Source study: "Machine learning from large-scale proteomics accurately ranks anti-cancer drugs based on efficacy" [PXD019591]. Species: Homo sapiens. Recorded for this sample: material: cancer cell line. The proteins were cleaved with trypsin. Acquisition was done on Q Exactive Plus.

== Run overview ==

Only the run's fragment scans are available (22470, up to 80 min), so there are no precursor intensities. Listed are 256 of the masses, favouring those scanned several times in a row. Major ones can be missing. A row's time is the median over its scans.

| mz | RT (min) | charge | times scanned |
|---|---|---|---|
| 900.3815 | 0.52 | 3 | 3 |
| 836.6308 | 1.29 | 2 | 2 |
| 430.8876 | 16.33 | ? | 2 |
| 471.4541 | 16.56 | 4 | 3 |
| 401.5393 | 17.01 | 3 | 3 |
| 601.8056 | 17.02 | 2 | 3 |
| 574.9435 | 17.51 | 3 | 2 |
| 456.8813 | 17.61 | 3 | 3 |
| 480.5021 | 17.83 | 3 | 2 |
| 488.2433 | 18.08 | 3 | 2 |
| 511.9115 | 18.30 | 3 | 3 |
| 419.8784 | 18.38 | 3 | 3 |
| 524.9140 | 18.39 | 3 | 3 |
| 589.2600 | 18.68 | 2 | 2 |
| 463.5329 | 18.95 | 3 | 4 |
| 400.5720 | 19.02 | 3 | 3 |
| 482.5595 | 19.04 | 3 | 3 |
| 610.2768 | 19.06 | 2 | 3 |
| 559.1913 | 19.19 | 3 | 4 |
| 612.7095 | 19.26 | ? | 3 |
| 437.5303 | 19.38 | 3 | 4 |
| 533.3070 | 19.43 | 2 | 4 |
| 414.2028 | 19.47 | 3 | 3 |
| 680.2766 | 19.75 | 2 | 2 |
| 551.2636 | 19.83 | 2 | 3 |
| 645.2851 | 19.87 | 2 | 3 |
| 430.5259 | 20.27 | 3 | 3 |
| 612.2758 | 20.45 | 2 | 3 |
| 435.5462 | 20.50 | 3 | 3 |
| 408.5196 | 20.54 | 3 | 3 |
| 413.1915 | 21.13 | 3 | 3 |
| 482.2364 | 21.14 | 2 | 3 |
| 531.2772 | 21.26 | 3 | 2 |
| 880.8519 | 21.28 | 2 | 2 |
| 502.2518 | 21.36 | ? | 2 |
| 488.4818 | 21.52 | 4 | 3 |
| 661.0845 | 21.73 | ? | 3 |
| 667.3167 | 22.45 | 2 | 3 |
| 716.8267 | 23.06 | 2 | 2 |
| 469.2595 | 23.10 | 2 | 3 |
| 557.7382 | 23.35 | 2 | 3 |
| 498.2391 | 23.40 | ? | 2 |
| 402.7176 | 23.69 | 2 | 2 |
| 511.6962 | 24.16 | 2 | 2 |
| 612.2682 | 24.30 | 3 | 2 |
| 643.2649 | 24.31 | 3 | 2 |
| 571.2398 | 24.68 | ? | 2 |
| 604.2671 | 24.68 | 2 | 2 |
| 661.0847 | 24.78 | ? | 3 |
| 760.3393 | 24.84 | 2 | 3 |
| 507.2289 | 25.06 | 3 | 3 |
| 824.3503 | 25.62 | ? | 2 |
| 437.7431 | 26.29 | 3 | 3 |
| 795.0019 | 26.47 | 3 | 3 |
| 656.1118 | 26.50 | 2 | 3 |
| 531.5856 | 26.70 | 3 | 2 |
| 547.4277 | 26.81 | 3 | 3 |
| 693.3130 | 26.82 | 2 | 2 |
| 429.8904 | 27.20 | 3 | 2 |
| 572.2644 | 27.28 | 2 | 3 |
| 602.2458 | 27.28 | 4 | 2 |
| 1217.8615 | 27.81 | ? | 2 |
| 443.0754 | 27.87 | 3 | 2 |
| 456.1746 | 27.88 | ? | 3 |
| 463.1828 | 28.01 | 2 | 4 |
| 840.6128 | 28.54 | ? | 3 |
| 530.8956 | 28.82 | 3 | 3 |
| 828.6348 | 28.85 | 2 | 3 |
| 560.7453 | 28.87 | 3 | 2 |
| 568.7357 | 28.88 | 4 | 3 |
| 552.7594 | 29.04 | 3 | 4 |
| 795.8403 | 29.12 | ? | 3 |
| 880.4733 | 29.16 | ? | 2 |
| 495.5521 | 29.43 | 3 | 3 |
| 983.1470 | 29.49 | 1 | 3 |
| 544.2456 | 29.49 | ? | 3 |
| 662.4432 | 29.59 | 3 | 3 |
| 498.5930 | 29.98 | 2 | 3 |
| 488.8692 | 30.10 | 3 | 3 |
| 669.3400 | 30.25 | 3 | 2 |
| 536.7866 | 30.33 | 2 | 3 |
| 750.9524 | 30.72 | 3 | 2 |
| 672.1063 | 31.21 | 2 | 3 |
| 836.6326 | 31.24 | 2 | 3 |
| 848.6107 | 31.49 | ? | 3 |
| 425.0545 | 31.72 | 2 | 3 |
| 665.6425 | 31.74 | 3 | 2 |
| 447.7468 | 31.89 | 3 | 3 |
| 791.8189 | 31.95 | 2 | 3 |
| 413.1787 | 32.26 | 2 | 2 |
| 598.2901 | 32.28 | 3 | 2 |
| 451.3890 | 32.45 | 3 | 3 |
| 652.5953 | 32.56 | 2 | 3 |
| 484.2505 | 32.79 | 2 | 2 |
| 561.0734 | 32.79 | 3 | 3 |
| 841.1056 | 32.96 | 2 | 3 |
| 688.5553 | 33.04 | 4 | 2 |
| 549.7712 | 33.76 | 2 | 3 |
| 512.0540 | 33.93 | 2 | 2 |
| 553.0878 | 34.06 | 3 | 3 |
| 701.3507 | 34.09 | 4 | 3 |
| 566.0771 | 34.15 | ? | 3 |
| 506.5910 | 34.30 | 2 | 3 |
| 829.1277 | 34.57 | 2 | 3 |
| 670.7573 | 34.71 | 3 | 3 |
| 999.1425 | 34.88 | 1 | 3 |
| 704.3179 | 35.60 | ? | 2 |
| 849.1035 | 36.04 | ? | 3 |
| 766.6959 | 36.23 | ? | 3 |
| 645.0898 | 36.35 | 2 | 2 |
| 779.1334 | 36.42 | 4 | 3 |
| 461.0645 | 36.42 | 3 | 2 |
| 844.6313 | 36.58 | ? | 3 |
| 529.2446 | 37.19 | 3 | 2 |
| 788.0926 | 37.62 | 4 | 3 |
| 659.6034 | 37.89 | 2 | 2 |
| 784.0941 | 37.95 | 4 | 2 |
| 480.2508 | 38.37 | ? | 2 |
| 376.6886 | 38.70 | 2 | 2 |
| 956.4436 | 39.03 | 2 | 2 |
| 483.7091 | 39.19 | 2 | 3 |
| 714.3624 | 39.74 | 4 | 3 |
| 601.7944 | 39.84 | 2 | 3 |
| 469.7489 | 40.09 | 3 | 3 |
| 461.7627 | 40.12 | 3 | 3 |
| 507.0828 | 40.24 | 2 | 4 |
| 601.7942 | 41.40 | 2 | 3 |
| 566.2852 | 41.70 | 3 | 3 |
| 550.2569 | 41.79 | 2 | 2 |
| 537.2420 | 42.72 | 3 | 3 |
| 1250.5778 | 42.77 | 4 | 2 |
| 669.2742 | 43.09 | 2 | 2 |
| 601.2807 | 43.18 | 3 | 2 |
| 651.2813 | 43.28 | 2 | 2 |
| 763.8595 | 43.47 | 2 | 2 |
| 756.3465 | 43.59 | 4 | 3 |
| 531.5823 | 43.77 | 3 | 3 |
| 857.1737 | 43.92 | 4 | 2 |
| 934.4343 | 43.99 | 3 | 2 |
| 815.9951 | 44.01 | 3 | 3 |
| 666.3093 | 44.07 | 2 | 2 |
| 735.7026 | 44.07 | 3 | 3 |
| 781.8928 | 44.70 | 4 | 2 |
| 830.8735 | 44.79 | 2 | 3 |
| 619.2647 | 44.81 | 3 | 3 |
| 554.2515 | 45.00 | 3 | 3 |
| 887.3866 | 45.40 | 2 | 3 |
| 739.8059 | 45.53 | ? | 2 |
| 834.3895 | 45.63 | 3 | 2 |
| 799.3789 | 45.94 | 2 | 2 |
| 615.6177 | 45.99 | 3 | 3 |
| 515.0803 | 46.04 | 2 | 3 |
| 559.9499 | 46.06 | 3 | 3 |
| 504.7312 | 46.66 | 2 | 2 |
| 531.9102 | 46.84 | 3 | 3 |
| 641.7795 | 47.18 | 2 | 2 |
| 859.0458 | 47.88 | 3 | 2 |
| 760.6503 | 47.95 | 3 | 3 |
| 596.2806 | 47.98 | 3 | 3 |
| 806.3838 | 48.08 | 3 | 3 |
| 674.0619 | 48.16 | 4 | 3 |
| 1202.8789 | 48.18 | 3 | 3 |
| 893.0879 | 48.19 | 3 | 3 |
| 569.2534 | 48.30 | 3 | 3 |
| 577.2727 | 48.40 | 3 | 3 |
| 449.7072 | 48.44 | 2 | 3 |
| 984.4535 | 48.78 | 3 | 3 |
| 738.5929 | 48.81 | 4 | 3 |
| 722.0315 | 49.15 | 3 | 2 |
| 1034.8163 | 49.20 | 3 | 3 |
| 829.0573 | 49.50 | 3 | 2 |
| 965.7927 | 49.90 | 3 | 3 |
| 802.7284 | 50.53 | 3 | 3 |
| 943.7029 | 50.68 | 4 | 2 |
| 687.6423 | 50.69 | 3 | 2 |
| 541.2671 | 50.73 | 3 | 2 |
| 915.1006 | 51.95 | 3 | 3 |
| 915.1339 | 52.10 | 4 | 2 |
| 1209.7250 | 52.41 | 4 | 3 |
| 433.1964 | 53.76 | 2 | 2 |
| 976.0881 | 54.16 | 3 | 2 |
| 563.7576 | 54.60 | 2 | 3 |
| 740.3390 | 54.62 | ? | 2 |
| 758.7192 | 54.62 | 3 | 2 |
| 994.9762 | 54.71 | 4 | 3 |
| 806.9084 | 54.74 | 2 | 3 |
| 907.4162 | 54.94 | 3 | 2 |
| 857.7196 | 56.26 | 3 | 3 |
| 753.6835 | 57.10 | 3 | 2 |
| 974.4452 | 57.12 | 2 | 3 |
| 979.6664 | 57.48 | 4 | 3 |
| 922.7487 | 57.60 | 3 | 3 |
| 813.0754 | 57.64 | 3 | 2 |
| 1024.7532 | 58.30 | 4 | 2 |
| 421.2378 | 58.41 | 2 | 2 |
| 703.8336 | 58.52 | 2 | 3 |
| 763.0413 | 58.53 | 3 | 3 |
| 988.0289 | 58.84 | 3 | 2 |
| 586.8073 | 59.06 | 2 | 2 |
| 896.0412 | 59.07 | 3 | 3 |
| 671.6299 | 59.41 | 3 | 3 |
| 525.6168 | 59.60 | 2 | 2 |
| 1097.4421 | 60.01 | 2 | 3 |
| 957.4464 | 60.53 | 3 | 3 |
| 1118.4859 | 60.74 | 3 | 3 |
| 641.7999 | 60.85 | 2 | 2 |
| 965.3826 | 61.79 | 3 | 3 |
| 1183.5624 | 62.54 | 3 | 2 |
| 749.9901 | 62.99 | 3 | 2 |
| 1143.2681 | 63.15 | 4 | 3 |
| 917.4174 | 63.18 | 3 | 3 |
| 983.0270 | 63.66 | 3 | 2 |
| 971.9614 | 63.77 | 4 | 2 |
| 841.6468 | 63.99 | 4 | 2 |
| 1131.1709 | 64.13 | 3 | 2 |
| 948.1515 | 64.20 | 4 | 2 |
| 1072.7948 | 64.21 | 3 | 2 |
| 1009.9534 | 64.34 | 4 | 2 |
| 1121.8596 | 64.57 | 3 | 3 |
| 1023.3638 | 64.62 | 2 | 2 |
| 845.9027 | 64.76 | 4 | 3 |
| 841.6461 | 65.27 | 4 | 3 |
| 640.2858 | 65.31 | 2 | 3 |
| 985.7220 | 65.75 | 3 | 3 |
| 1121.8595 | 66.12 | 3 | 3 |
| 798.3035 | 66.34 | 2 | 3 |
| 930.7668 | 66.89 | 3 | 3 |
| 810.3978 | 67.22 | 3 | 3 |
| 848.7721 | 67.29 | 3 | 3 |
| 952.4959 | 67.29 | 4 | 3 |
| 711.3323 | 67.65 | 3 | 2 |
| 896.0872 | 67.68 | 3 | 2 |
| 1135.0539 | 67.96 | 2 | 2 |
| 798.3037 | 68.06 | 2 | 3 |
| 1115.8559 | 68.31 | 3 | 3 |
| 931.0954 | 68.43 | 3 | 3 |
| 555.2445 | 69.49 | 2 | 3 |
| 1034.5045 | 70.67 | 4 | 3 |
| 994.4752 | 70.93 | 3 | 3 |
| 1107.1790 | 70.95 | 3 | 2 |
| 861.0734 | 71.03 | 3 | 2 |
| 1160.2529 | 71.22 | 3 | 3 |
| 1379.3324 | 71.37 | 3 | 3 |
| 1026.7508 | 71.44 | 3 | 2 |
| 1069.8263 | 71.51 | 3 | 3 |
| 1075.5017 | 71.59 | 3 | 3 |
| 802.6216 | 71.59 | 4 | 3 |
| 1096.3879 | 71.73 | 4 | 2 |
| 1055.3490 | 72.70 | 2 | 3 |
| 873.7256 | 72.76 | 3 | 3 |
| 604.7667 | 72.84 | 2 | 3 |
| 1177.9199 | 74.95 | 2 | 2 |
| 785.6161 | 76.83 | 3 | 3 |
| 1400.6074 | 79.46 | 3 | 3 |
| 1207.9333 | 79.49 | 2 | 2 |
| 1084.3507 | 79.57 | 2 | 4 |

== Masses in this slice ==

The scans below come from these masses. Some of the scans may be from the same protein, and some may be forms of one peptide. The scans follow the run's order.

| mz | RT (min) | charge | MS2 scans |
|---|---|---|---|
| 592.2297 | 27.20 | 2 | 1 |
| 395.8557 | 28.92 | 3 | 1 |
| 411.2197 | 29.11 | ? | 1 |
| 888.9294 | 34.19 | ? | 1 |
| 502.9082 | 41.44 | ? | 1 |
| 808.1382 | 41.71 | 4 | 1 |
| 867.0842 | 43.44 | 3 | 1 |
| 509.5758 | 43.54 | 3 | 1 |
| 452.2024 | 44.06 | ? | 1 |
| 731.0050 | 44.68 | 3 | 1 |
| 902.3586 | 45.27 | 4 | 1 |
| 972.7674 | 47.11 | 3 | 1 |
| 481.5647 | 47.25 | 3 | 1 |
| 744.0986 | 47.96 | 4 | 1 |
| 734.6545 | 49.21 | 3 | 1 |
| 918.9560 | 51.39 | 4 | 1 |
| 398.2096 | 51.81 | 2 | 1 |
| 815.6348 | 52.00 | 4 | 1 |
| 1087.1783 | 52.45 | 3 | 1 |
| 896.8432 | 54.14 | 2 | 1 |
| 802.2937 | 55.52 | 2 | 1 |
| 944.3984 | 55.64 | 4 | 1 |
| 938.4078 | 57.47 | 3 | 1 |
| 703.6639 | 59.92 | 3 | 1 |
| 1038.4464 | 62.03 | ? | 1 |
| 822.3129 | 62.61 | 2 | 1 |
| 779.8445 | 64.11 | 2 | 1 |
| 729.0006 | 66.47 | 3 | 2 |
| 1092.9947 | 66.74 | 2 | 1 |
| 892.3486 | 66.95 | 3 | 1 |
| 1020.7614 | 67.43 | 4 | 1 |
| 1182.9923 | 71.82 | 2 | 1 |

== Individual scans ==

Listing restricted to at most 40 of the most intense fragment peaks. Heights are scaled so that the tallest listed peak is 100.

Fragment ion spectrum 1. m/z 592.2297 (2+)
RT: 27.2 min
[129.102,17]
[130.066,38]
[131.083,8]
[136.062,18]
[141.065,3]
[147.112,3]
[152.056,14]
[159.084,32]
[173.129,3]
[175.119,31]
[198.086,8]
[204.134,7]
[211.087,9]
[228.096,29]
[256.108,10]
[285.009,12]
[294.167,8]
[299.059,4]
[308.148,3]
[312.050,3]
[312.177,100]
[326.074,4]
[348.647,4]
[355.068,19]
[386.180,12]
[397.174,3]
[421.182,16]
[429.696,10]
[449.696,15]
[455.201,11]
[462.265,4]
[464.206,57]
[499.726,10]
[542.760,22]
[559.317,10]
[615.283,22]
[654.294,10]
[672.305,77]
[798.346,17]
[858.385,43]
Likeliest peptide: SAS[+79.9663]WGSTDHR [99%]
Source protein: Protein FAM117A (FAM117A, Q9C073)
Fragment ions: 175.12 y1, 312.18 y2, 615.28 y5, 308.15 y5 2+, 672.31 y6, 858.39 y7, 429.70 y7 2+, 326.07 b3, 294.17 y2-H2O, 654.29 y6-H2O, 421.18 y7-NH3 2+, 464.21 y8-H3PO4 2+, 499.73 y9-H3PO4 2+, 141.07 b2-H2O, 228.10 b3-H3PO4, 131.08 a2

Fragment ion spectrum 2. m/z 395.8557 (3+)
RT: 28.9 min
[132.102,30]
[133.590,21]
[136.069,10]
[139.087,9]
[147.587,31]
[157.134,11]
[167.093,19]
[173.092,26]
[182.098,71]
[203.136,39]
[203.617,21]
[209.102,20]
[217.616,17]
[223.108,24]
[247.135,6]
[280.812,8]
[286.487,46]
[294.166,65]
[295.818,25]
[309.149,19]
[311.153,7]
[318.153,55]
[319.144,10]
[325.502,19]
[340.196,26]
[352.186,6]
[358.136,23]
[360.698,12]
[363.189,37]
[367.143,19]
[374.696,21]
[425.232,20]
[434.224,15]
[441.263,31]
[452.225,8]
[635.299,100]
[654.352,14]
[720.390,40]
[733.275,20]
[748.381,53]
Likeliest peptide: RHS[+79.9663]ASNLHAL [99%]
Source protein: mRNA decay activator protein ZFP36L2 (ZFP36L2, P47974)
Fragment ions: 132.10 y1, 203.14 y2, 340.20 y3, 654.35 y6, 294.17 b2, 147.59 b2 2+, 733.28 b6, 367.14 b6 2+, 363.19 b3-H3PO4, 182.10 b3-H3PO4 2+, 434.22 b4-H3PO4, 217.62 b4-H3PO4 2+, 635.30 b6-H3PO4, 318.15 b6-H3PO4 2+, 358.14 b6-H2O 2+, 748.38 b7-H3PO4, 374.70 b7-H3PO4 2+, 209.10 int. HA, 452.23 int. SNLH

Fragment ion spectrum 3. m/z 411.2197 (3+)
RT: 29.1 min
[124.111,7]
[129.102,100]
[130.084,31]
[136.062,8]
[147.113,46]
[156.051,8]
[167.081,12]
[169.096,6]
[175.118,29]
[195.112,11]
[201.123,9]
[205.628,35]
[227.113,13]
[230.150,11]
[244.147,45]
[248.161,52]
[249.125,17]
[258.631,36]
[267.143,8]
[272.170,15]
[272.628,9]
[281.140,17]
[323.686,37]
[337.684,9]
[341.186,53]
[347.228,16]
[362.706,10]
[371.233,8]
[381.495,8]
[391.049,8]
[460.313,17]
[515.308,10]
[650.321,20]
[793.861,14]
Likeliest peptide: KHES[+79.9663]PLLVTK [99%]
Source protein: Run domain Beclin-1-interacting and cysteine-rich domain-containing protein (RUBCN, Q92622)
Fragment ions: 147.11 y1, 248.16 y2, 347.23 y3, 460.31 y4, 129.10 y1-H2O, 130.08 y1-NH3, 230.15 y2-H2O, 281.14 b5-H3PO4 2+, 337.68 b6-H3PO4 2+

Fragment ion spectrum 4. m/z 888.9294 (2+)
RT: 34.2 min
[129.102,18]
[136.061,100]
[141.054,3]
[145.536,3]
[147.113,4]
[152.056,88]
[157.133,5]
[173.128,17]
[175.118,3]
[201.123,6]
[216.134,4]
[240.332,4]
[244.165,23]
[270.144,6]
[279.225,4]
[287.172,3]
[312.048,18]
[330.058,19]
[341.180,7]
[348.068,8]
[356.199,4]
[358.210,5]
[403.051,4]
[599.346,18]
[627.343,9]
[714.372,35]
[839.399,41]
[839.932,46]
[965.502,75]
Likeliest peptide: SISASKAS[+79.9663]PPGDLQNPK [75%]; alternatively SIS[+79.9663]ASKASPPGDLQNPK [5%]
Source protein: DNA fragmentation factor subunit alpha (DFFA, O00273), if the peptide is right
Fragment ions for the leading candidate: 147.11 y1, 244.17 y2, 358.21 y3, 599.35 y5, 714.37 y6, 965.50 y9, 201.12 b2, 129.10 y1-H2O, 270.14 b3-H2O, 341.18 b4-H2O, 627.34 b7-H2O, 173.13 a2, 839.93 parent-H3PO4 2+, 216.13 int. SK, 287.17 int. ASK

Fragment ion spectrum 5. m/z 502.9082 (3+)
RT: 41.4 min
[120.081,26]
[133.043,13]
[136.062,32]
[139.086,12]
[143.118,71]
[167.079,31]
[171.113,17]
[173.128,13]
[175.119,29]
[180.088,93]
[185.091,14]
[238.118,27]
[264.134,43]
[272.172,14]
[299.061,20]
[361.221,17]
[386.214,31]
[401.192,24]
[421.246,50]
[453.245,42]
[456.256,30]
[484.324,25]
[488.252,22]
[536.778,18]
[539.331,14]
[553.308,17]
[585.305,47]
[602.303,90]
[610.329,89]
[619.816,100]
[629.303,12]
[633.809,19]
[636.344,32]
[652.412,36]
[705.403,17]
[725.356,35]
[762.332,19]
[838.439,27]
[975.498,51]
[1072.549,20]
Likeliest peptide: AVS[+79.9663]PPHLDGPPSPR [99%]
Source protein: Protein PML (PML, P29590)
Fragment ions: 175.12 y1, 272.17 y2, 456.26 y4, 553.31 y5, 610.33 y6, 725.36 y7, 838.44 y8, 975.50 y9, 488.25 y9 2+, 1072.55 y10, 536.78 y10 2+, 585.31 y11 2+, 171.11 b2, 619.82 y12-H3PO4 2+, 143.12 a2, 167.08 int. PS-H2O, 185.09 int. PS

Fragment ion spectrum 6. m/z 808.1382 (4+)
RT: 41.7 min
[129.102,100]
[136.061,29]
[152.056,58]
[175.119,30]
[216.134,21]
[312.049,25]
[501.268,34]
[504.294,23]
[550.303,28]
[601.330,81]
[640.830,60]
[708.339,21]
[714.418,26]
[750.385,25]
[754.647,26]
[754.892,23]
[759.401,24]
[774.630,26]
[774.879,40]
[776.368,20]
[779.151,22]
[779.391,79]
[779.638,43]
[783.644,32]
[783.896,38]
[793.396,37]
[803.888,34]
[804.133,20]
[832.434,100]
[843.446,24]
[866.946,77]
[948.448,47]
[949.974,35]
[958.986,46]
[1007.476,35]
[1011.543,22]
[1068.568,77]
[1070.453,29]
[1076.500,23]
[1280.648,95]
Likeliest peptide: QGRPS[+79.9663]PTSPVKPSS[+79.9663]PASKPDGPAELPLTDR [40%]; alternatively QGRPSPTS[+79.9663]PVKPSS[+79.9663]PASKPDGPAELPLTDR [40%]; alternatively QGRPSPT[+79.9663]SPVKPSS[+79.9663]PASKPDGPAELPLTDR [5%]
Source protein: Rap guanine nucleotide exchange factor 1 (RAPGEF1, Q13905)
Fragment ions for the leading candidate: 175.12 y1, 601.33 y5, 714.42 y6, 843.45 y7, 1011.54 y9, 1068.57 y10, 1280.65 y12, 640.83 y12 2+, 832.43 y16 2+, 866.95 y17-H3PO4 2+, 958.99 y19-H3PO4 2+, 793.40 b8-H3PO4, 1070.45 b10-NH3, 783.64 parent-H3PO4 4+, 803.89 parent-NH3 4+, 216.13 int. SK, 783.90 parent-H3PO4 4+ isotope, 804.13 parent-NH3 4+ isotope

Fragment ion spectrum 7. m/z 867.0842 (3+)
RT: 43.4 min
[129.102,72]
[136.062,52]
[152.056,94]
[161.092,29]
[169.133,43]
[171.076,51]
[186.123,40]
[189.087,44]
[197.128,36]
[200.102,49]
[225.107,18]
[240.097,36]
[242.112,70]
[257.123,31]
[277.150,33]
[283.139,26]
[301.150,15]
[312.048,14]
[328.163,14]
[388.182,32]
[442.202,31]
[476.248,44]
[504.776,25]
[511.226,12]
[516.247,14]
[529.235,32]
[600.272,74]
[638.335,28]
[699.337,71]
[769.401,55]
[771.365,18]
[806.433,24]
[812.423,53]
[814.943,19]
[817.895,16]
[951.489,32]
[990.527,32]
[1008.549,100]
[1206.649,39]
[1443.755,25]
Likeliest peptide: STAQQELDGKPAS[+79.9663]PTPVIVASHTAN [98%]
Source protein: Coatomer subunit beta' (COPB2, P35606)
Fragment ions: 442.20 y4, 529.24 y5, 600.27 y6, 699.34 y7, 812.42 y8, 1008.55 y10, 504.78 y10 2+, 1206.65 y12, 771.37 y15 2+, 189.09 b2, 388.18 b4, 516.25 b5, 511.23 y5-H2O, 990.53 y10-H2O, 638.34 y13-H3PO4 2+, 1443.76 y15-H3PO4, 814.94 y17-H3PO4 2+, 171.08 b2-H2O, 242.11 b3-H2O, 951.49 b19-H3PO4 2+, 161.09 a2, 169.13 int. PV-CO, 186.12 int. GK, 197.13 int. PV, 200.10 int. AQ, 257.12 int. QQ, 283.14 int. TAQ-H2O, 301.15 int. TAQ, 328.16 int. AQQ

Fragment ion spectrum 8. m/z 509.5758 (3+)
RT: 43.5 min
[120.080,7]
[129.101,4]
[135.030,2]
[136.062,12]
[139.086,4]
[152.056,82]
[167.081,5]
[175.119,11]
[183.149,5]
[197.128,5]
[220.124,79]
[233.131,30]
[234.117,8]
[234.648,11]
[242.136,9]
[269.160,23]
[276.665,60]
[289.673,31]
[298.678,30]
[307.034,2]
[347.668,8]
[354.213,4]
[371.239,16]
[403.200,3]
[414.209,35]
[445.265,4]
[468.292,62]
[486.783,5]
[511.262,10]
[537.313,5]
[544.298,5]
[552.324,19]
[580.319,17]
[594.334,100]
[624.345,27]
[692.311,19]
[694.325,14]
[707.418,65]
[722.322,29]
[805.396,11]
Likeliest peptide: RSTS[+79.9663]PIIGS[+79.9663]PPVR [70%]; alternatively RS[+79.9663]TSPIIGS[+79.9663]PPVR [15%]; alternatively RST[+79.9663]SPIIGS[+79.9663]PPVR [15%]
Source protein: Protein PAT1 homolog 1 (PATL1, Q86TB9)
Fragment ions for the leading candidate: 175.12 y1, 371.24 y3, 468.29 y4, 234.65 y4 2+, 692.31 y6, 805.40 y7, 403.20 y7 2+, 722.32 b6, 354.21 y3-NH3, 537.31 y5-H3PO4, 269.16 y5-H3PO4 2+, 594.33 y6-H3PO4, 707.42 y7-H3PO4, 414.21 b4-H3PO4, 511.26 b5-H3PO4, 624.35 b6-H3PO4, 694.33 a6, 197.13 int. PV

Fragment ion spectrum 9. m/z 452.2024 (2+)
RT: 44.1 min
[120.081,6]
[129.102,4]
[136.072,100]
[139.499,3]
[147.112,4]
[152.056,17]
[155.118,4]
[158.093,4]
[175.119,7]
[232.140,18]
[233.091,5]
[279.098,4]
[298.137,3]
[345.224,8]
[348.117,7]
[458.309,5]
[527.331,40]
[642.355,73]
Likeliest peptide: YDS[+79.9663]LLGR [99%]
Source protein: Protein phosphatase 1 regulatory subunit 12A (PPP1R12A, O14974)
Fragment ions: 175.12 y1, 232.14 y2, 345.22 y3, 458.31 y4, 279.10 b2, 158.09 y1-NH3, 527.33 y5-H3PO4, 642.36 y6-H3PO4, 348.12 b3-H3PO4

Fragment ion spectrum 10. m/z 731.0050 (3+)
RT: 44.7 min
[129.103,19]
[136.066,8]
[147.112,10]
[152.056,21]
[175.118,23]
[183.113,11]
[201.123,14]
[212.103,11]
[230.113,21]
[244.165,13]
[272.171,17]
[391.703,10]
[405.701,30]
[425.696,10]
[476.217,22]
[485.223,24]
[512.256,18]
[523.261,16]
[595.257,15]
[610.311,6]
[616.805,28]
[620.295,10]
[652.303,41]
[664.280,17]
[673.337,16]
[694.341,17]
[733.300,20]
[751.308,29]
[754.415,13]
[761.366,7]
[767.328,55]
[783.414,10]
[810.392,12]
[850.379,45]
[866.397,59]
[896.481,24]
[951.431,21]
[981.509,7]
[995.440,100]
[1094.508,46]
Likeliest peptide: RAS[+79.9663]TVSSVTQVEVDENAYR [70%]; alternatively RAST[+79.9663]VSSVTQVEVDENAYR [25%]
Source protein: Neuroepithelial cell-transforming gene 1 protein (NET1, Q7Z628)
Fragment ions for the leading candidate: 175.12 y1, 523.26 y4, 652.30 y5, 767.33 y6, 866.40 y7, 995.44 y8, 1094.51 y9, 595.26 b5, 485.22 b9 2+, 664.28 b6-H2O, 751.31 b7-H2O, 850.38 b8-H2O, 425.70 b8-H2O 2+, 951.43 b9-H2O, 476.22 b9-H2O 2+, 183.11 int. TV-H2O, 201.12 int. TV, 212.10 int. TQ-H2O, 230.11 int. TQ

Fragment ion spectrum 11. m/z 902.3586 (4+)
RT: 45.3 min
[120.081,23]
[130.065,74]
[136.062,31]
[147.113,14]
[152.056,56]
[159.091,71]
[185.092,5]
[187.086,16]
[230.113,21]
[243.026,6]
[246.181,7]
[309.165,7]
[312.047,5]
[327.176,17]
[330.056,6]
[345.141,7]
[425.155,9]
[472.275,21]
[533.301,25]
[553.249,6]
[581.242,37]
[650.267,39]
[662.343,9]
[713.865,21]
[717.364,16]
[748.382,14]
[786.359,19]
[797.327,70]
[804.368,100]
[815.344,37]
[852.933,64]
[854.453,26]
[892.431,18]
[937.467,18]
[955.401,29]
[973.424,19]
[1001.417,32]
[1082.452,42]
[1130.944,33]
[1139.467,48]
Likeliest peptide: RS[+79.9663]TGVSFWTQDSDENEQEQQS[+79.9663]DTEEGSNKK [40%]; alternatively RS[+79.9663]TGVSFWTQDS[+79.9663]DENEQEQQSDTEEGSNKK [20%]; alternatively RST[+79.9663]GVSFWTQDSDENEQEQQS[+79.9663]DTEEGSNKK [15%]; alternatively RST[+79.9663]GVSFWTQDS[+79.9663]DENEQEQQSDTEEGSNKK [10%]
Source protein: Protein phosphatase 1 regulatory subunit 12A (PPP1R12A, O14974)
Fragment ions for the leading candidate: 147.11 y1, 533.30 y5, 662.34 y6, 892.43 y8, 425.16 b3, 581.24 b5, 815.34 b7, 1001.42 b8, 1082.45 y19-H3PO4 2+, 327.18 b3-H3PO4, 650.27 b6-H2O, 717.36 b7-H3PO4, 797.33 b7-H2O, 553.25 a5, 973.42 a8, 230.11 int. TQ, 345.14 int. TQD, 120.08 imm(F), 159.09 imm(W)

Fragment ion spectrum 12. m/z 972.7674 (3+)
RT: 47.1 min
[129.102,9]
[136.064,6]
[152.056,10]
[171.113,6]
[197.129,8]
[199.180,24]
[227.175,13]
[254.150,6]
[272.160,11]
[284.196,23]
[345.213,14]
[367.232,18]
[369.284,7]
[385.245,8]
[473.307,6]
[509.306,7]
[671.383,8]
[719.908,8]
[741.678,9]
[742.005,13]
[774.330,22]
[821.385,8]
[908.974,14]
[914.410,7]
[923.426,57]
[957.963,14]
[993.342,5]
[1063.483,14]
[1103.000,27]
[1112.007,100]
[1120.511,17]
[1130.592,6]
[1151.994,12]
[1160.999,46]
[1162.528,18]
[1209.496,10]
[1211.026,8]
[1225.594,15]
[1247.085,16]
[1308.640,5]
Likeliest peptide: LLGLTPPEGGAGDRSEEEAS[+79.9663]S[+79.9663]TEKPTK [15%]; alternatively LLGLTPPEGGAGDRS[+79.9663]EEEASS[+79.9663]TEKPTK [10%]; alternatively LLGLTPPEGGAGDRS[+79.9663]EEEAS[+79.9663]STEKPTK [10%]; alternatively LLGLTPPEGGAGDRSEEEAS[+79.9663]ST[+79.9663]EKPTK [5%]
Source protein: Nucleolar protein 12 (NOL12, Q9UGY1), if the peptide is right
Fragment ions for the leading candidate: 345.21 y3, 473.31 y4, 227.18 b2, 284.20 b3, 129.10 y1-H2O, 1161.00 y22-H3PO4 2+, 199.18 a2

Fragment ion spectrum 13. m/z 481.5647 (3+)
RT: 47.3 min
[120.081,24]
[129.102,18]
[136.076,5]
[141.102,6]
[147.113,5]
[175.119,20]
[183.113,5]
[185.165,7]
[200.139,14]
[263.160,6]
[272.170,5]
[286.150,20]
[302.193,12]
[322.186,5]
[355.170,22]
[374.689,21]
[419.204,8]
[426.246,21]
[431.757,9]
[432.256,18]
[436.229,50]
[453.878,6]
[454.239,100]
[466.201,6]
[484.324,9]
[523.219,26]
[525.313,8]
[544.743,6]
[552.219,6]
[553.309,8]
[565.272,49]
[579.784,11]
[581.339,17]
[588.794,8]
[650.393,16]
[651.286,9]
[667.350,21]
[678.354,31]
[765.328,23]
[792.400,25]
Likeliest peptide: RES[+79.9663]VVNLENFR [99%]
Source protein: Death-associated protein kinase 2 (DAPK2, Q9UIK4)
Fragment ions: 175.12 y1, 322.19 y2, 436.23 y3, 565.27 y4, 678.35 y5, 792.40 y6, 286.15 b2, 552.22 b4, 651.29 b5, 765.33 b6, 419.20 y3-NH3, 355.17 b3-H3PO4, 454.24 b4-H3PO4, 553.31 b5-H3PO4, 667.35 b6-H3PO4, 120.08 imm(F)

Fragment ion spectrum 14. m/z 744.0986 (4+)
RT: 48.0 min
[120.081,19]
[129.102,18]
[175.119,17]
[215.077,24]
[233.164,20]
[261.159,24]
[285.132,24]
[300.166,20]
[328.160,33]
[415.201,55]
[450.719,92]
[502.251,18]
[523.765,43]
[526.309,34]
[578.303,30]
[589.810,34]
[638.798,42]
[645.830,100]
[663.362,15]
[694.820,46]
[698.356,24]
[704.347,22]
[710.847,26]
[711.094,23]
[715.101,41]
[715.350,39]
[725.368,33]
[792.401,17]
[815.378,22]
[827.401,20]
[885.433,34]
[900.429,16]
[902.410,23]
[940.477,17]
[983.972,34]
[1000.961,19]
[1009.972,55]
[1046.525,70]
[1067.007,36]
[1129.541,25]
Likeliest peptide: no peptide assigned

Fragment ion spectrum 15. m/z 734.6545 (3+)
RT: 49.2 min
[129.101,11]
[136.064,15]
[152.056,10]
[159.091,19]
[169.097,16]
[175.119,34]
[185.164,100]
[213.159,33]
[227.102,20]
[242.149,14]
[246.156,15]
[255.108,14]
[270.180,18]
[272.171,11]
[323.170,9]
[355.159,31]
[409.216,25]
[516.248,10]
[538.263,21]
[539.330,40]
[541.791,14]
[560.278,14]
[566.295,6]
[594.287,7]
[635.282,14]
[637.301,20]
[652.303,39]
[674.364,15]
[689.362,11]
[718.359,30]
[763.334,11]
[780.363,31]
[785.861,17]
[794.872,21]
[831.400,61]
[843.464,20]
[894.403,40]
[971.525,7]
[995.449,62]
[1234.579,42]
Likeliest peptide: LVGMDPEQAS[+79.9663]VTNQNEYAR [99%]
Source protein: Palmitoyltransferase ZDHHC20 (ZDHHC20, Q5W0Z9)
Fragment ions: 175.12 y1, 246.16 y2, 409.22 y3, 538.26 y4, 652.30 y5, 780.36 y6, 894.40 y7, 995.45 y8, 213.16 b2, 270.18 b3, 516.25 b5, 635.28 y5-NH3, 763.33 y6-NH3, 1234.58 y11-H3PO4, 794.87 y14-H3PO4 2+, 185.16 a2, 227.10 int. PE, 355.16 int. PEQ

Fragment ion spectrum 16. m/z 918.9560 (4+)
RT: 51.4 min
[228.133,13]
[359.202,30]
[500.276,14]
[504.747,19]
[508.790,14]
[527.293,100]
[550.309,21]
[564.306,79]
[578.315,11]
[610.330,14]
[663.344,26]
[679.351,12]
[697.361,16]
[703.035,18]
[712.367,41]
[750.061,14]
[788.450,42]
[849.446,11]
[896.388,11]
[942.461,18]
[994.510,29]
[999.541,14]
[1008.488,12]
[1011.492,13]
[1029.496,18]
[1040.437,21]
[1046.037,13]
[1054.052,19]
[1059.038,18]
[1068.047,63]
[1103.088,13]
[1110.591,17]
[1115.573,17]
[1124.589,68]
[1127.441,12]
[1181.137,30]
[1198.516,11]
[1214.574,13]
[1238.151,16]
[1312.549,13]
Likeliest peptide: not identified

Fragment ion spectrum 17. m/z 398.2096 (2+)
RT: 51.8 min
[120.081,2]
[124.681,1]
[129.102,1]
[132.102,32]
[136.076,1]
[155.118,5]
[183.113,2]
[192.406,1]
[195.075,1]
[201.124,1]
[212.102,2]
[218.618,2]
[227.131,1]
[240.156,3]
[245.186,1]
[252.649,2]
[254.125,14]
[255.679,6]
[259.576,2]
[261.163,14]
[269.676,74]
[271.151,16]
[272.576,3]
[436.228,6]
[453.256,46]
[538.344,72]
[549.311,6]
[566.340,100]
Likeliest peptide: GRGS[+79.9663]LLL [90%]
Source protein: Pinin (PNN, Q9H307) (or a close relative)
Fragment ions: 132.10 y1, 245.19 y2, 271.15 b3, 254.13 b3-NH3, 453.26 b5-H3PO4, 227.13 b5-H3PO4 2+, 566.34 b6-H3PO4

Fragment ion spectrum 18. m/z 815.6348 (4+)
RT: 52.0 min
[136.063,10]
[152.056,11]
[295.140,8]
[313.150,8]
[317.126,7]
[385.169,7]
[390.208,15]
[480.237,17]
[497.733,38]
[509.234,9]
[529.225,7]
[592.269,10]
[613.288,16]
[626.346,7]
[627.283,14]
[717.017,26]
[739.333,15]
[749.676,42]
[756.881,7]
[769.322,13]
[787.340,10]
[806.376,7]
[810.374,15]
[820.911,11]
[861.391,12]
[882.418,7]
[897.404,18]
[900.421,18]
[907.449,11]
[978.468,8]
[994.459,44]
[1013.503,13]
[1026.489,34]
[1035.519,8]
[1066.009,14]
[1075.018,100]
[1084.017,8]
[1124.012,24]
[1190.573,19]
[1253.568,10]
Likeliest peptide: MGQAPSQSLLPPAQDQPRS[+79.9663]PVPSAFSDQSR [90%]
Source protein: Serine/arginine repetitive matrix protein 2 (SRRM2, Q9UQ35)
Fragment ions: 390.21 y3, 592.27 y5, 739.33 y6, 810.37 y7, 897.40 y8, 994.46 y9, 497.73 y9 2+, 1190.57 y11, 1124.01 y20 2+, 749.68 y20 3+, 317.13 b3, 787.34 b8, 900.42 b9, 1013.50 b10, 1084.02 b20 2+, 756.88 y14-H3PO4 2+, 820.91 y15-H3PO4 2+, 861.39 y15-NH3 2+, 769.32 b8-H2O, 882.42 b9-H2O, 295.14 int. PSQ-H2O, 313.15 int. PSQ, 509.23 int. PPAQD, 626.35 int. PSQSLL

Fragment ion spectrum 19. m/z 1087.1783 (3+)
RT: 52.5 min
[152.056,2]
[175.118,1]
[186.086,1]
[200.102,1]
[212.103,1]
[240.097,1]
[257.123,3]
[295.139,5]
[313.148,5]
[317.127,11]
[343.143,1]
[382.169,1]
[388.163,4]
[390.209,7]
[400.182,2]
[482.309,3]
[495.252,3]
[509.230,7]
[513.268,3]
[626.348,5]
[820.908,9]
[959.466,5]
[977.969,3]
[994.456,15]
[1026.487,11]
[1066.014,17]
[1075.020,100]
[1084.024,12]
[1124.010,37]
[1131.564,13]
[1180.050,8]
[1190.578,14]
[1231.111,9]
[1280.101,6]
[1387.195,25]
The same neutral mass as scan 18, in a different charge state and at about the same time. Recurring here: scan 18's b3, y3, y9, y11 and y20 2+.
Likeliest peptide: MGQAPSQSLLPPAQDQPRS[+79.9663]PVPSAFSDQSR [90%]
Source protein: Serine/arginine repetitive matrix protein 2 (SRRM2, Q9UQ35)
Fragment ions: 175.12 y1, 390.21 y3, 994.46 y9, 1190.58 y11, 1124.01 y20 2+, 317.13 b3, 388.16 b4, 820.91 y15-H3PO4 2+, 977.97 y18-H3PO4 2+, 1075.02 y20-H3PO4 2+, 1131.56 y21-H3PO4 2+, 186.09 int. GQ, 200.10 int. QA, 257.12 int. GQA, 295.14 int. PSQ-H2O, 313.15 int. PSQ, 400.18 int. PSQS, 509.23 int. PPAQD, 513.27 int. PSQSL, 626.35 int. PSQSLL

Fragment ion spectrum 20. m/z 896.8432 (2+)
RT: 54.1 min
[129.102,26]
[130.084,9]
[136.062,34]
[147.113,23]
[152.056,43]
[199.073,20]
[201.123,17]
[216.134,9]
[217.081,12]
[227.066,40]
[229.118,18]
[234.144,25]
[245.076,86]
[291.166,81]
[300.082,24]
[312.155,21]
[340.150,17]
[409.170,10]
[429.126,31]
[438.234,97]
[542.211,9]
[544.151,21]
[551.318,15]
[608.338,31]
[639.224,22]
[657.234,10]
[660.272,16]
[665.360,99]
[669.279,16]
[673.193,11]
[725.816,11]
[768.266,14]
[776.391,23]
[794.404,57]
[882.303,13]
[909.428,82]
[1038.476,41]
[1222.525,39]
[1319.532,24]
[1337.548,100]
Likeliest peptide: EDIDS[+79.9663]DEDEGGLFGSK [99%]
Source protein: U3 small nucleolar ribonucleoprotein protein MPP10 (MPHOSPH10, O00566)
Fragment ions: 147.11 y1, 234.14 y2, 291.17 y3, 438.23 y4, 551.32 y5, 608.34 y6, 665.36 y7, 794.40 y8, 909.43 y9, 1038.48 y10, 245.08 b2, 129.10 y1-H2O, 130.08 y1-NH3, 216.13 y2-H2O, 776.39 y8-H2O, 1222.53 y12-H3PO4, 1337.55 y13-H3PO4, 669.28 y13-H3PO4 2+, 725.82 y14-H3PO4 2+, 227.07 b2-H2O, 340.15 b3-H2O, 542.21 b5-H3PO4, 657.23 b6-H3PO4, 217.08 a2, 201.12 int. DI-CO, 229.12 int. DI

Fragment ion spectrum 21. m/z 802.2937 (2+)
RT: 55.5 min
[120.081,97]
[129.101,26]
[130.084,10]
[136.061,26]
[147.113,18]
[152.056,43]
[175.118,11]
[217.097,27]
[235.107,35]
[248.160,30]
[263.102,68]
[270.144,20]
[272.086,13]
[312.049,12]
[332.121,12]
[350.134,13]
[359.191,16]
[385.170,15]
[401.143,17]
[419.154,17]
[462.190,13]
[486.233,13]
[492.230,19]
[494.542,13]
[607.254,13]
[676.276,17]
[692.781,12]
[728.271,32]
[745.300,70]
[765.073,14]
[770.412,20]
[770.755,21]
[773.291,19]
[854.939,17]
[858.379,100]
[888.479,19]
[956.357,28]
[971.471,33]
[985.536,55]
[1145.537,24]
Likeliest peptide: FDSSLLS[+79.9663]S[+79.9663]DDETK [95%]
Source protein: DNA excision repair protein ERCC-5 (ERCC5, P28715)
Fragment ions: 147.11 y1, 248.16 y2, 492.23 y4, 607.25 y5, 263.10 b2, 350.13 b3, 129.10 y1-H2O, 130.08 y1-NH3, 359.19 y3-H2O, 676.28 y6-H3PO4, 956.36 y8-H3PO4, 332.12 b3-H2O, 419.15 b4-H2O, 235.11 a2, 120.08 imm(F)

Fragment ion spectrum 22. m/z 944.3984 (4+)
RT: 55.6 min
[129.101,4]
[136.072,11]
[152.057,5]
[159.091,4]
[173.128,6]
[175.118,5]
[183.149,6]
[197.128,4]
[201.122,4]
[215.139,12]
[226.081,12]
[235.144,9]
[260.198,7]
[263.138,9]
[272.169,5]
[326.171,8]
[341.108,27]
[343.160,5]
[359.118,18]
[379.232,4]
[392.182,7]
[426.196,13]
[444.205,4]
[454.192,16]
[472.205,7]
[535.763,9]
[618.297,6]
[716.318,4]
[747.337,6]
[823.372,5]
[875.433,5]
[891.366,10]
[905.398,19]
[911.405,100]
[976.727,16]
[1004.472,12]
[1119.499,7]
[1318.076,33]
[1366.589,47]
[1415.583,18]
Likeliest peptide: ENDLYVLPPLQEEEKHS[+79.9663]S[+79.9663]EEEDEKEWQER [90%]
Source protein: DNA excision repair protein ERCC-5 (ERCC5, P28715)
Fragment ions: 175.12 y1, 618.30 y4, 747.34 y5, 875.43 y6, 1004.47 y7, 1119.50 y8, 976.73 y22 3+, 359.12 b3, 472.21 b4, 1415.58 y22-H3PO4 2+, 226.08 b2-H2O, 341.11 b3-H2O, 454.19 b4-H2O, 716.32 b6-H2O, 444.21 a4, 343.16 int. NDL, 392.18 int. DLY, 159.09 imm(W)

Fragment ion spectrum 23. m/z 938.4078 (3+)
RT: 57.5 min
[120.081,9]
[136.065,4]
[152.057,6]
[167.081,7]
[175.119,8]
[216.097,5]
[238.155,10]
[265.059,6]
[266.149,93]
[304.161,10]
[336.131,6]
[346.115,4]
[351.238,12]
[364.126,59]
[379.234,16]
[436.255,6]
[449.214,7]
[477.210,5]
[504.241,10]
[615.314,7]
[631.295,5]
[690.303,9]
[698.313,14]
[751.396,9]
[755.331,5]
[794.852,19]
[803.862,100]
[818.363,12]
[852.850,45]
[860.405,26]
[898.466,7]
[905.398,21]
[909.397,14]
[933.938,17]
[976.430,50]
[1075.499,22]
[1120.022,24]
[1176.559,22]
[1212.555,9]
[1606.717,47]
Likeliest peptide: S[+79.9663]PVIGSEVFLPNS[+79.9663]NHVASGAGEAEER [99%]
Source protein: Protein PML (PML, P29590)
Fragment ions: 175.12 y1, 304.16 y2, 504.24 y4, 690.30 y6, 818.36 y8, 905.40 y9, 976.43 y10, 1075.50 y11, 1212.56 y12, 852.85 y16 2+, 909.40 y17 2+, 265.06 b2, 364.13 b3, 477.21 b4, 698.31 y14-H3PO4 2+, 755.33 y15-H3PO4 2+, 1606.72 y16-H3PO4, 803.86 y16-H3PO4 2+, 860.41 y17-H3PO4 2+, 933.94 y18-H3PO4 2+, 1120.02 y22-H3PO4 2+, 1176.56 y23-H3PO4 2+, 167.08 b2-H3PO4, 266.15 b3-H3PO4, 346.12 b3-H2O, 379.23 b4-H3PO4, 436.26 b5-H3PO4, 751.40 b8-H3PO4, 898.47 b9-H3PO4, 336.13 a3, 449.21 a4, 216.10 int. ASG, 120.08 imm(F)

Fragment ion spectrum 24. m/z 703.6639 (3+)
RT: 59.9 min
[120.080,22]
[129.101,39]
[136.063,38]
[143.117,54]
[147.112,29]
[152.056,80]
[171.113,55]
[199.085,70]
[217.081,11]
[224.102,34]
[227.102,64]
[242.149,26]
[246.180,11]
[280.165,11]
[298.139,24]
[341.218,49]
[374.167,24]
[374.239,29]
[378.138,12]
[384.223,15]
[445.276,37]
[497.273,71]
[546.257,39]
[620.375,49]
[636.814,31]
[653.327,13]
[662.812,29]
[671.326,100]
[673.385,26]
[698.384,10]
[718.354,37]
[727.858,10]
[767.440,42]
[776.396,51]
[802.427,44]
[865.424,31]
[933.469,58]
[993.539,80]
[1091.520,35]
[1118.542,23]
Likeliest peptide: VAASMPLS[+79.9663]PGGQMEEVAGAVK [99%]
Source protein: Histone-lysine N-methyltransferase 2B (KMT2B, Q9UMN6)
Fragment ions: 147.11 y1, 246.18 y2, 374.24 y4, 445.28 y5, 673.39 y7, 802.43 y8, 933.47 y9, 1118.54 y11, 636.81 y13 2+, 171.11 b2, 242.15 b3, 129.10 y1-H2O, 671.33 y14-H3PO4 2+, 776.40 y16-H3PO4 2+, 143.12 a2

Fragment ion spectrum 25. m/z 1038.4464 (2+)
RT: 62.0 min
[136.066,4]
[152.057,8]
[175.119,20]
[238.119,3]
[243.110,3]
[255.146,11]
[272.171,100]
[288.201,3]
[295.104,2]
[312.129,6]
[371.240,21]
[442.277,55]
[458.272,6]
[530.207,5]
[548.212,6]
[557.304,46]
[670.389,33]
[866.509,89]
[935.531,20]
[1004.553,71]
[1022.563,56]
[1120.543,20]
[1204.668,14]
Likeliest peptide: AGMSSNQS[+79.9663]ISS[+79.9663]PVLDAVPR [65%]; alternatively AGMSS[+79.9663]NQSISS[+79.9663]PVLDAVPR [15%]; alternatively AGMS[+79.9663]SNQSISS[+79.9663]PVLDAVPR [15%]
Source protein: Serine/arginine repetitive matrix protein 2 (SRRM2, Q9UQ35)
Fragment ions for the leading candidate: 175.12 y1, 272.17 y2, 371.24 y3, 442.28 y4, 557.30 y5, 670.39 y6, 866.51 y8, 1120.54 y10, 548.21 b6, 255.15 y2-NH3, 935.53 y9-H3PO4, 1022.56 y10-H3PO4, 530.21 b6-H2O, 243.11 int. NQ

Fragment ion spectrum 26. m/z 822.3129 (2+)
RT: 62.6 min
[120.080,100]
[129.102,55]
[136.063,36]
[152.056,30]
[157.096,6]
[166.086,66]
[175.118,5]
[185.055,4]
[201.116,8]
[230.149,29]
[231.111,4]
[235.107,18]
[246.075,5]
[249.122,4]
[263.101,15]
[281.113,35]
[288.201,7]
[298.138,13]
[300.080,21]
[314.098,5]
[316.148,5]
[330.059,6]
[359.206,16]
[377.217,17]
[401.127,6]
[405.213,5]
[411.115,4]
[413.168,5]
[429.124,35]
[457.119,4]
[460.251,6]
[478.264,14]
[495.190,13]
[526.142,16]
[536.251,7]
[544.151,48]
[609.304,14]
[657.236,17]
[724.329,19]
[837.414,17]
Likeliest peptide: TKFTMDLDS[+79.9663]DEDF [99%]
Source protein: DNA topoisomerase 2-alpha (TOP2A, P11388)
Fragment ions: 166.09 y1, 281.11 y2, 230.15 b2, 377.22 b3, 478.26 b4, 609.30 b5, 724.33 b6, 837.41 b7, 263.10 y2-H2O, 359.21 b3-H2O, 460.25 b4-H2O, 231.11 int. FT-H2O, 249.12 int. FT, 495.19 int. FTMD, 120.08 imm(F)

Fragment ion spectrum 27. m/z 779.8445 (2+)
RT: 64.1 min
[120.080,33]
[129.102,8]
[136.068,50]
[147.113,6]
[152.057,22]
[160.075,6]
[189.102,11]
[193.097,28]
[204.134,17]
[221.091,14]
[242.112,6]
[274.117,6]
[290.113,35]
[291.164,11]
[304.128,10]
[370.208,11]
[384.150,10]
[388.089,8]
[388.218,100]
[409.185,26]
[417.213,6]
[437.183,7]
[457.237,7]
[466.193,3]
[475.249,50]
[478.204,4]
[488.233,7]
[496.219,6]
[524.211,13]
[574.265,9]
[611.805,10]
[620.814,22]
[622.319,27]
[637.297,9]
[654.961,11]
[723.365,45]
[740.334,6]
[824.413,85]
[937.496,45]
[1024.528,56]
Likeliest peptide: GYS[+79.9663]FSLTTFSPSGK [99%]
Source protein: Proteasome subunit alpha type-2 (PSMA2, P25787)
Fragment ions: 147.11 y1, 204.13 y2, 291.16 y3, 388.22 y4, 475.25 y5, 622.32 y6, 723.37 y7, 824.41 y8, 937.50 y9, 1024.53 y10, 221.09 b2, 388.09 b3, 129.10 y1-H2O, 370.21 y4-H2O, 457.24 y5-H2O, 620.81 y12-H3PO4 2+, 290.11 b3-H3PO4, 437.18 b4-H3PO4, 524.21 b5-H3PO4, 637.30 b6-H3PO4, 193.10 a2, 242.11 int. PSG, 120.08 imm(F)

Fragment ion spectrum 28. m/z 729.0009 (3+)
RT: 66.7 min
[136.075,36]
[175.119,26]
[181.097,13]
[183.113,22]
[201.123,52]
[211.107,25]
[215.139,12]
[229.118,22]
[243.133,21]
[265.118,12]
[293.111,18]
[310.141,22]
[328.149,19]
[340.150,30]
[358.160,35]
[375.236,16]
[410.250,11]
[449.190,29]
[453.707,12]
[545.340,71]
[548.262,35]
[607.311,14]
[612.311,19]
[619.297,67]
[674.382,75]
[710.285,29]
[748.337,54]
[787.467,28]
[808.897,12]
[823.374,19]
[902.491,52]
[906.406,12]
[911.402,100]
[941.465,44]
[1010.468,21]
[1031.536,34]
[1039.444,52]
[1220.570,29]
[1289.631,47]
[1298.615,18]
Likeliest peptide: EVELPTEPS[+79.9663]LVYEAVC[+57.0215]NR [90%]; alternatively EVELPT[+79.9663]EPSLVYEAVC[+57.0215]NR [10%]
Source protein: Receptor-interacting serine/threonine-protein kinase 3 (RIPK3, Q9Y572)
Fragment ions for the leading candidate: 175.12 y1, 449.19 y3, 548.26 y4, 619.30 y5, 748.34 y6, 911.40 y7, 1010.47 y8, 229.12 b2, 358.16 b3, 1289.63 y11-H3PO4, 808.90 y14-H3PO4 2+, 211.11 b2-H2O, 340.15 b3-H2O, 201.12 a2, 215.14 int. EL-CO, 243.13 int. EL, 265.12 int. YE-CO, 293.11 int. YE, 310.14 int. PTE-H2O, 328.15 int. PTE, 136.08 imm(Y)

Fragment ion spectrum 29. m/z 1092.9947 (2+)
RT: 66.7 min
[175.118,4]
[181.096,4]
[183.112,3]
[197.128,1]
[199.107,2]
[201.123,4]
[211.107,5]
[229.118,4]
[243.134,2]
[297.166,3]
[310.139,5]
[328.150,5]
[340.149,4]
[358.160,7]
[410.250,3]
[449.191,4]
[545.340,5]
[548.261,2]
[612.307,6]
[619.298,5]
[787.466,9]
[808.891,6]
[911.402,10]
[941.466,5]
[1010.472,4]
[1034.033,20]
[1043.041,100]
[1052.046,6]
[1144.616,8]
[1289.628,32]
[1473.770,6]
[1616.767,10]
The same neutral mass as scan 28, in a different charge state and at about the same time. The peaks in common include scan 28's b2, b3, y1, y3, y4, y5, y7 and y8.
Likeliest peptide: EVELPTEPS[+79.9663]LVYEAVC[+57.0215]NR [95%]
Source protein: Receptor-interacting serine/threonine-protein kinase 3 (RIPK3, Q9Y572)
Fragment ions: 175.12 y1, 449.19 y3, 548.26 y4, 619.30 y5, 911.40 y7, 1010.47 y8, 229.12 b2, 358.16 b3, 1289.63 y11-H3PO4, 1616.77 y14-H3PO4, 808.89 y14-H3PO4 2+, 211.11 b2-H2O, 340.15 b3-H2O, 201.12 a2, 310.14 int. PTE-H2O, 328.15 int. PTE

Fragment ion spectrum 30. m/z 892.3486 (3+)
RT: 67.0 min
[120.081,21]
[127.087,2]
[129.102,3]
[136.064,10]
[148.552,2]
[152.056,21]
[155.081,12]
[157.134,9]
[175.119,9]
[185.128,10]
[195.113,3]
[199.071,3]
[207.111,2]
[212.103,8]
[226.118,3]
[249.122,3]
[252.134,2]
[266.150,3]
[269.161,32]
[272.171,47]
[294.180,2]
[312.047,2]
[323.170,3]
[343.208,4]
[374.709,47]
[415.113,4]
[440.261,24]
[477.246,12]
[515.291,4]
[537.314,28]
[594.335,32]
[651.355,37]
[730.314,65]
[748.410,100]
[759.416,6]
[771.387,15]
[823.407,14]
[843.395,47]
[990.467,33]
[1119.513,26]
Likeliest peptide: [-17.0265]-QRPSYDIFEDS[+79.9663]DDS[+79.9663]EPGGPPAPR [99%]
Source protein: Histone-lysine N-methyltransferase 2B (KMT2B, Q9UMN6)
Fragment ions: 175.12 y1, 272.17 y2, 343.21 y3, 440.26 y4, 537.31 y5, 269.16 y5 2+, 594.34 y6, 651.36 y7, 748.41 y8, 374.71 y8 2+, 730.31 b6, 843.40 b7, 990.47 b8, 1119.51 b9, 127.09 int. PG-CO, 155.08 int. PG, 195.11 int. PP, 212.10 int. PGG, 252.13 int. GPP, 266.15 int. PPA, 323.17 int. GPPA, 477.25 int. PGGPPA, 120.08 imm(F)

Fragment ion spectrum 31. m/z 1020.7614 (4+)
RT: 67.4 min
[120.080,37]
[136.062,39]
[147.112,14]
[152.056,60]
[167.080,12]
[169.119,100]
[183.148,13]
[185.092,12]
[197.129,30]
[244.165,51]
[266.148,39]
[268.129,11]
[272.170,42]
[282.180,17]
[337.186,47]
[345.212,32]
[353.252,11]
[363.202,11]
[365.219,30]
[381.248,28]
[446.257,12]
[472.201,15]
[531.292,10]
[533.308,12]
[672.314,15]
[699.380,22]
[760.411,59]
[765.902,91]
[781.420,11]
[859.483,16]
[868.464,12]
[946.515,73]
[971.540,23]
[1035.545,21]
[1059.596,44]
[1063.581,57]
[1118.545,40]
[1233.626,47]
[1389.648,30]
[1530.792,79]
Likeliest peptide: KAEDLDFWLSTT[+79.9663]PPPAPAPAPAPVPSTGELSVNTVTTPK [50%]; alternatively KAEDLDFWLS[+79.9663]TTPPPAPAPAPAPVPSTGELSVNTVTTPK [20%]; alternatively KAEDLDFWLST[+79.9663]TPPPAPAPAPAPVPSTGELSVNTVTTPK [15%]
Source protein: Isoform 5 of AP-3 complex subunit delta-1 (AP3D1, O14617-5)
Fragment ions for the leading candidate: 147.11 y1, 244.17 y2, 345.21 y3, 446.26 y4, 760.41 y7, 859.48 y8, 946.52 y9, 1059.60 y10, 1530.79 y15, 765.90 y15 2+, 672.31 b6, 1118.55 b9, 1389.65 b12-H3PO4, 167.08 int. PS-H2O, 185.09 int. PS, 197.13 int. PV, 266.15 int. PPA, 337.19 int. PAPA, 363.20 int. PPPA, 365.22 int. PAPV, 472.20 int. PSTGE, 531.29 int. PPPAPA, 533.31 int. PAPAPV, 120.08 imm(F)

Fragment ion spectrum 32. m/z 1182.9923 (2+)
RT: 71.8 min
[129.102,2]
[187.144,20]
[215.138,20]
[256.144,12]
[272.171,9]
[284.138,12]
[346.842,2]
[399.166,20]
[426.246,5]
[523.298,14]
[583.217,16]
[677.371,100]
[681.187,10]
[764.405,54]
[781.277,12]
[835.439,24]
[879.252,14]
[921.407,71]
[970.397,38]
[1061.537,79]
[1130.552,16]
Likeliest peptide: TLLPWDS[+79.9663]DES[+79.9663]PEASPGPPGPR [99%]
Source protein: Histone-lysine N-methyltransferase 2B (KMT2B, Q9UMN6)
Fragment ions: 272.17 y2, 426.25 y4, 523.30 y5, 677.37 y7, 764.41 y8, 835.44 y9, 1061.54 y11, 215.14 b2, 1130.55 y12-H3PO4, 970.40 y18-H3PO4 2+, 187.14 a2, 256.14 int. PW-CO, 284.14 int. PW, 399.17 int. PWD, 681.19 int. PWDS[+79.9663]D

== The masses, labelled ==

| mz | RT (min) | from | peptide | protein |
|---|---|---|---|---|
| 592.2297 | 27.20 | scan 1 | SAS[+79.9663]WGSTDHR | FAM117A |
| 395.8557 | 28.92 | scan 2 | RHS[+79.9663]ASNLHAL | ZFP36L2 |
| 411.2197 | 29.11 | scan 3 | KHES[+79.9663]PLLVTK | RUBCN |
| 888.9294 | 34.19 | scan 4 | SISASKAS[+79.9663]PPGDLQNPK (uncertain) | DFFA, if the peptide is right |
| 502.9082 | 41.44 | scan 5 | AVS[+79.9663]PPHLDGPPSPR | PML |
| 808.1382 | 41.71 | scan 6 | QGRPS[+79.9663]PTSPVKPSS[+79.9663]PASKPDGPAELPLTDR (site uncertain) | RAPGEF1 |
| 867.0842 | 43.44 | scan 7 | STAQQELDGKPAS[+79.9663]PTPVIVASHTAN | COPB2 |
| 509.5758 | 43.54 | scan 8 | RSTS[+79.9663]PIIGS[+79.9663]PPVR (site uncertain) | PATL1 |
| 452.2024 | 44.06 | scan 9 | YDS[+79.9663]LLGR | PPP1R12A |
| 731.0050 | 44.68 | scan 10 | RAS[+79.9663]TVSSVTQVEVDENAYR (site uncertain) | NET1 |
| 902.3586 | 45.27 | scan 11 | RS[+79.9663]TGVSFWTQDSDENEQEQQS[+79.9663]DTEEGSNKK (site uncertain) | PPP1R12A |
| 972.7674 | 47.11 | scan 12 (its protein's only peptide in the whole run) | LLGLTPPEGGAGDRSEEEAS[+79.9663]S[+79.9663]TEKPTK (only a guess) | NOL12, if the peptide is right (rests on one peptide) |
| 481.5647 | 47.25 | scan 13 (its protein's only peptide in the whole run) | RES[+79.9663]VVNLENFR | DAPK2 (rests on one peptide) |
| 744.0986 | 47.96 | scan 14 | no label | - |
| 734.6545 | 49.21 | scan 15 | LVGMDPEQAS[+79.9663]VTNQNEYAR | ZDHHC20 |
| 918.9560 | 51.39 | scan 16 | no label | - |
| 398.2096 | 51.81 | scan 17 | GRGS[+79.9663]LLL | PNN (or a close relative) |
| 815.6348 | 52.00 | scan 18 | MGQAPSQSLLPPAQDQPRS[+79.9663]PVPSAFSDQSR | SRRM2 |
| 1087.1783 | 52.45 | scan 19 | MGQAPSQSLLPPAQDQPRS[+79.9663]PVPSAFSDQSR | SRRM2 |
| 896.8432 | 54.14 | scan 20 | EDIDS[+79.9663]DEDEGGLFGSK | MPHOSPH10 |
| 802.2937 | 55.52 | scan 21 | FDSSLLS[+79.9663]S[+79.9663]DDETK | ERCC5 |
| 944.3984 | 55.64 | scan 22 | ENDLYVLPPLQEEEKHS[+79.9663]S[+79.9663]EEEDEKEWQER | ERCC5 |
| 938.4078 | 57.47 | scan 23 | S[+79.9663]PVIGSEVFLPNS[+79.9663]NHVASGAGEAEER | PML |
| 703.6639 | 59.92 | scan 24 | VAASMPLS[+79.9663]PGGQMEEVAGAVK | KMT2B |
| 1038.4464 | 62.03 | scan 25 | AGMSSNQS[+79.9663]ISS[+79.9663]PVLDAVPR (site uncertain) | SRRM2 |
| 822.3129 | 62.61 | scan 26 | TKFTMDLDS[+79.9663]DEDF | TOP2A |
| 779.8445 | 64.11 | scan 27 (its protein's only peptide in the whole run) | GYS[+79.9663]FSLTTFSPSGK | PSMA2 (rests on one peptide) |
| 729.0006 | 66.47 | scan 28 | EVELPTEPS[+79.9663]LVYEAVC[+57.0215]NR (site uncertain) | RIPK3 |
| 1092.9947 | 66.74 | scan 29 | EVELPTEPS[+79.9663]LVYEAVC[+57.0215]NR | RIPK3 |
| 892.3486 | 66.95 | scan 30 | [-17.0265]-QRPSYDIFEDS[+79.9663]DDS[+79.9663]EPGGPPAPR | KMT2B |
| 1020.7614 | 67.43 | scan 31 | KAEDLDFWLSTT[+79.9663]PPPAPAPAPAPVPSTGELSVNTVTTPK (site uncertain) | AP3D1 |
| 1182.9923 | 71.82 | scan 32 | TLLPWDS[+79.9663]DES[+79.9663]PEASPGPPGPR | KMT2B |

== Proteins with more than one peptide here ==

- Scans 5 and 23: 2 peptides of Protein PML (PML, P29590). These scans cover residues 516-555 of its 882 residues.
- Scans 9 and 11: 2 peptides of Protein phosphatase 1 regulatory subunit 12A (PPP1R12A, O14974). These scans cover residues 851-880 and 901-907 of its 1030 residues.
- Scans 18, 19 and 25: 2 peptides of Serine/arginine repetitive matrix protein 2 (SRRM2, Q9UQ35). These scans cover residues 1394-1412 and 2431-2460 of its 2752 residues.
- Scans 21 and 22: 2 peptides of DNA excision repair protein ERCC-5 (ERCC5, P28715). These scans cover residues 140-168 and 556-568 of its 1186 residues.
- Scans 24, 30 and 32: 3 peptides of Histone-lysine N-methyltransferase 2B (KMT2B, Q9UMN6). These scans cover residues 814-834, 1026-1046 and 1082-1104 of its 2715 residues.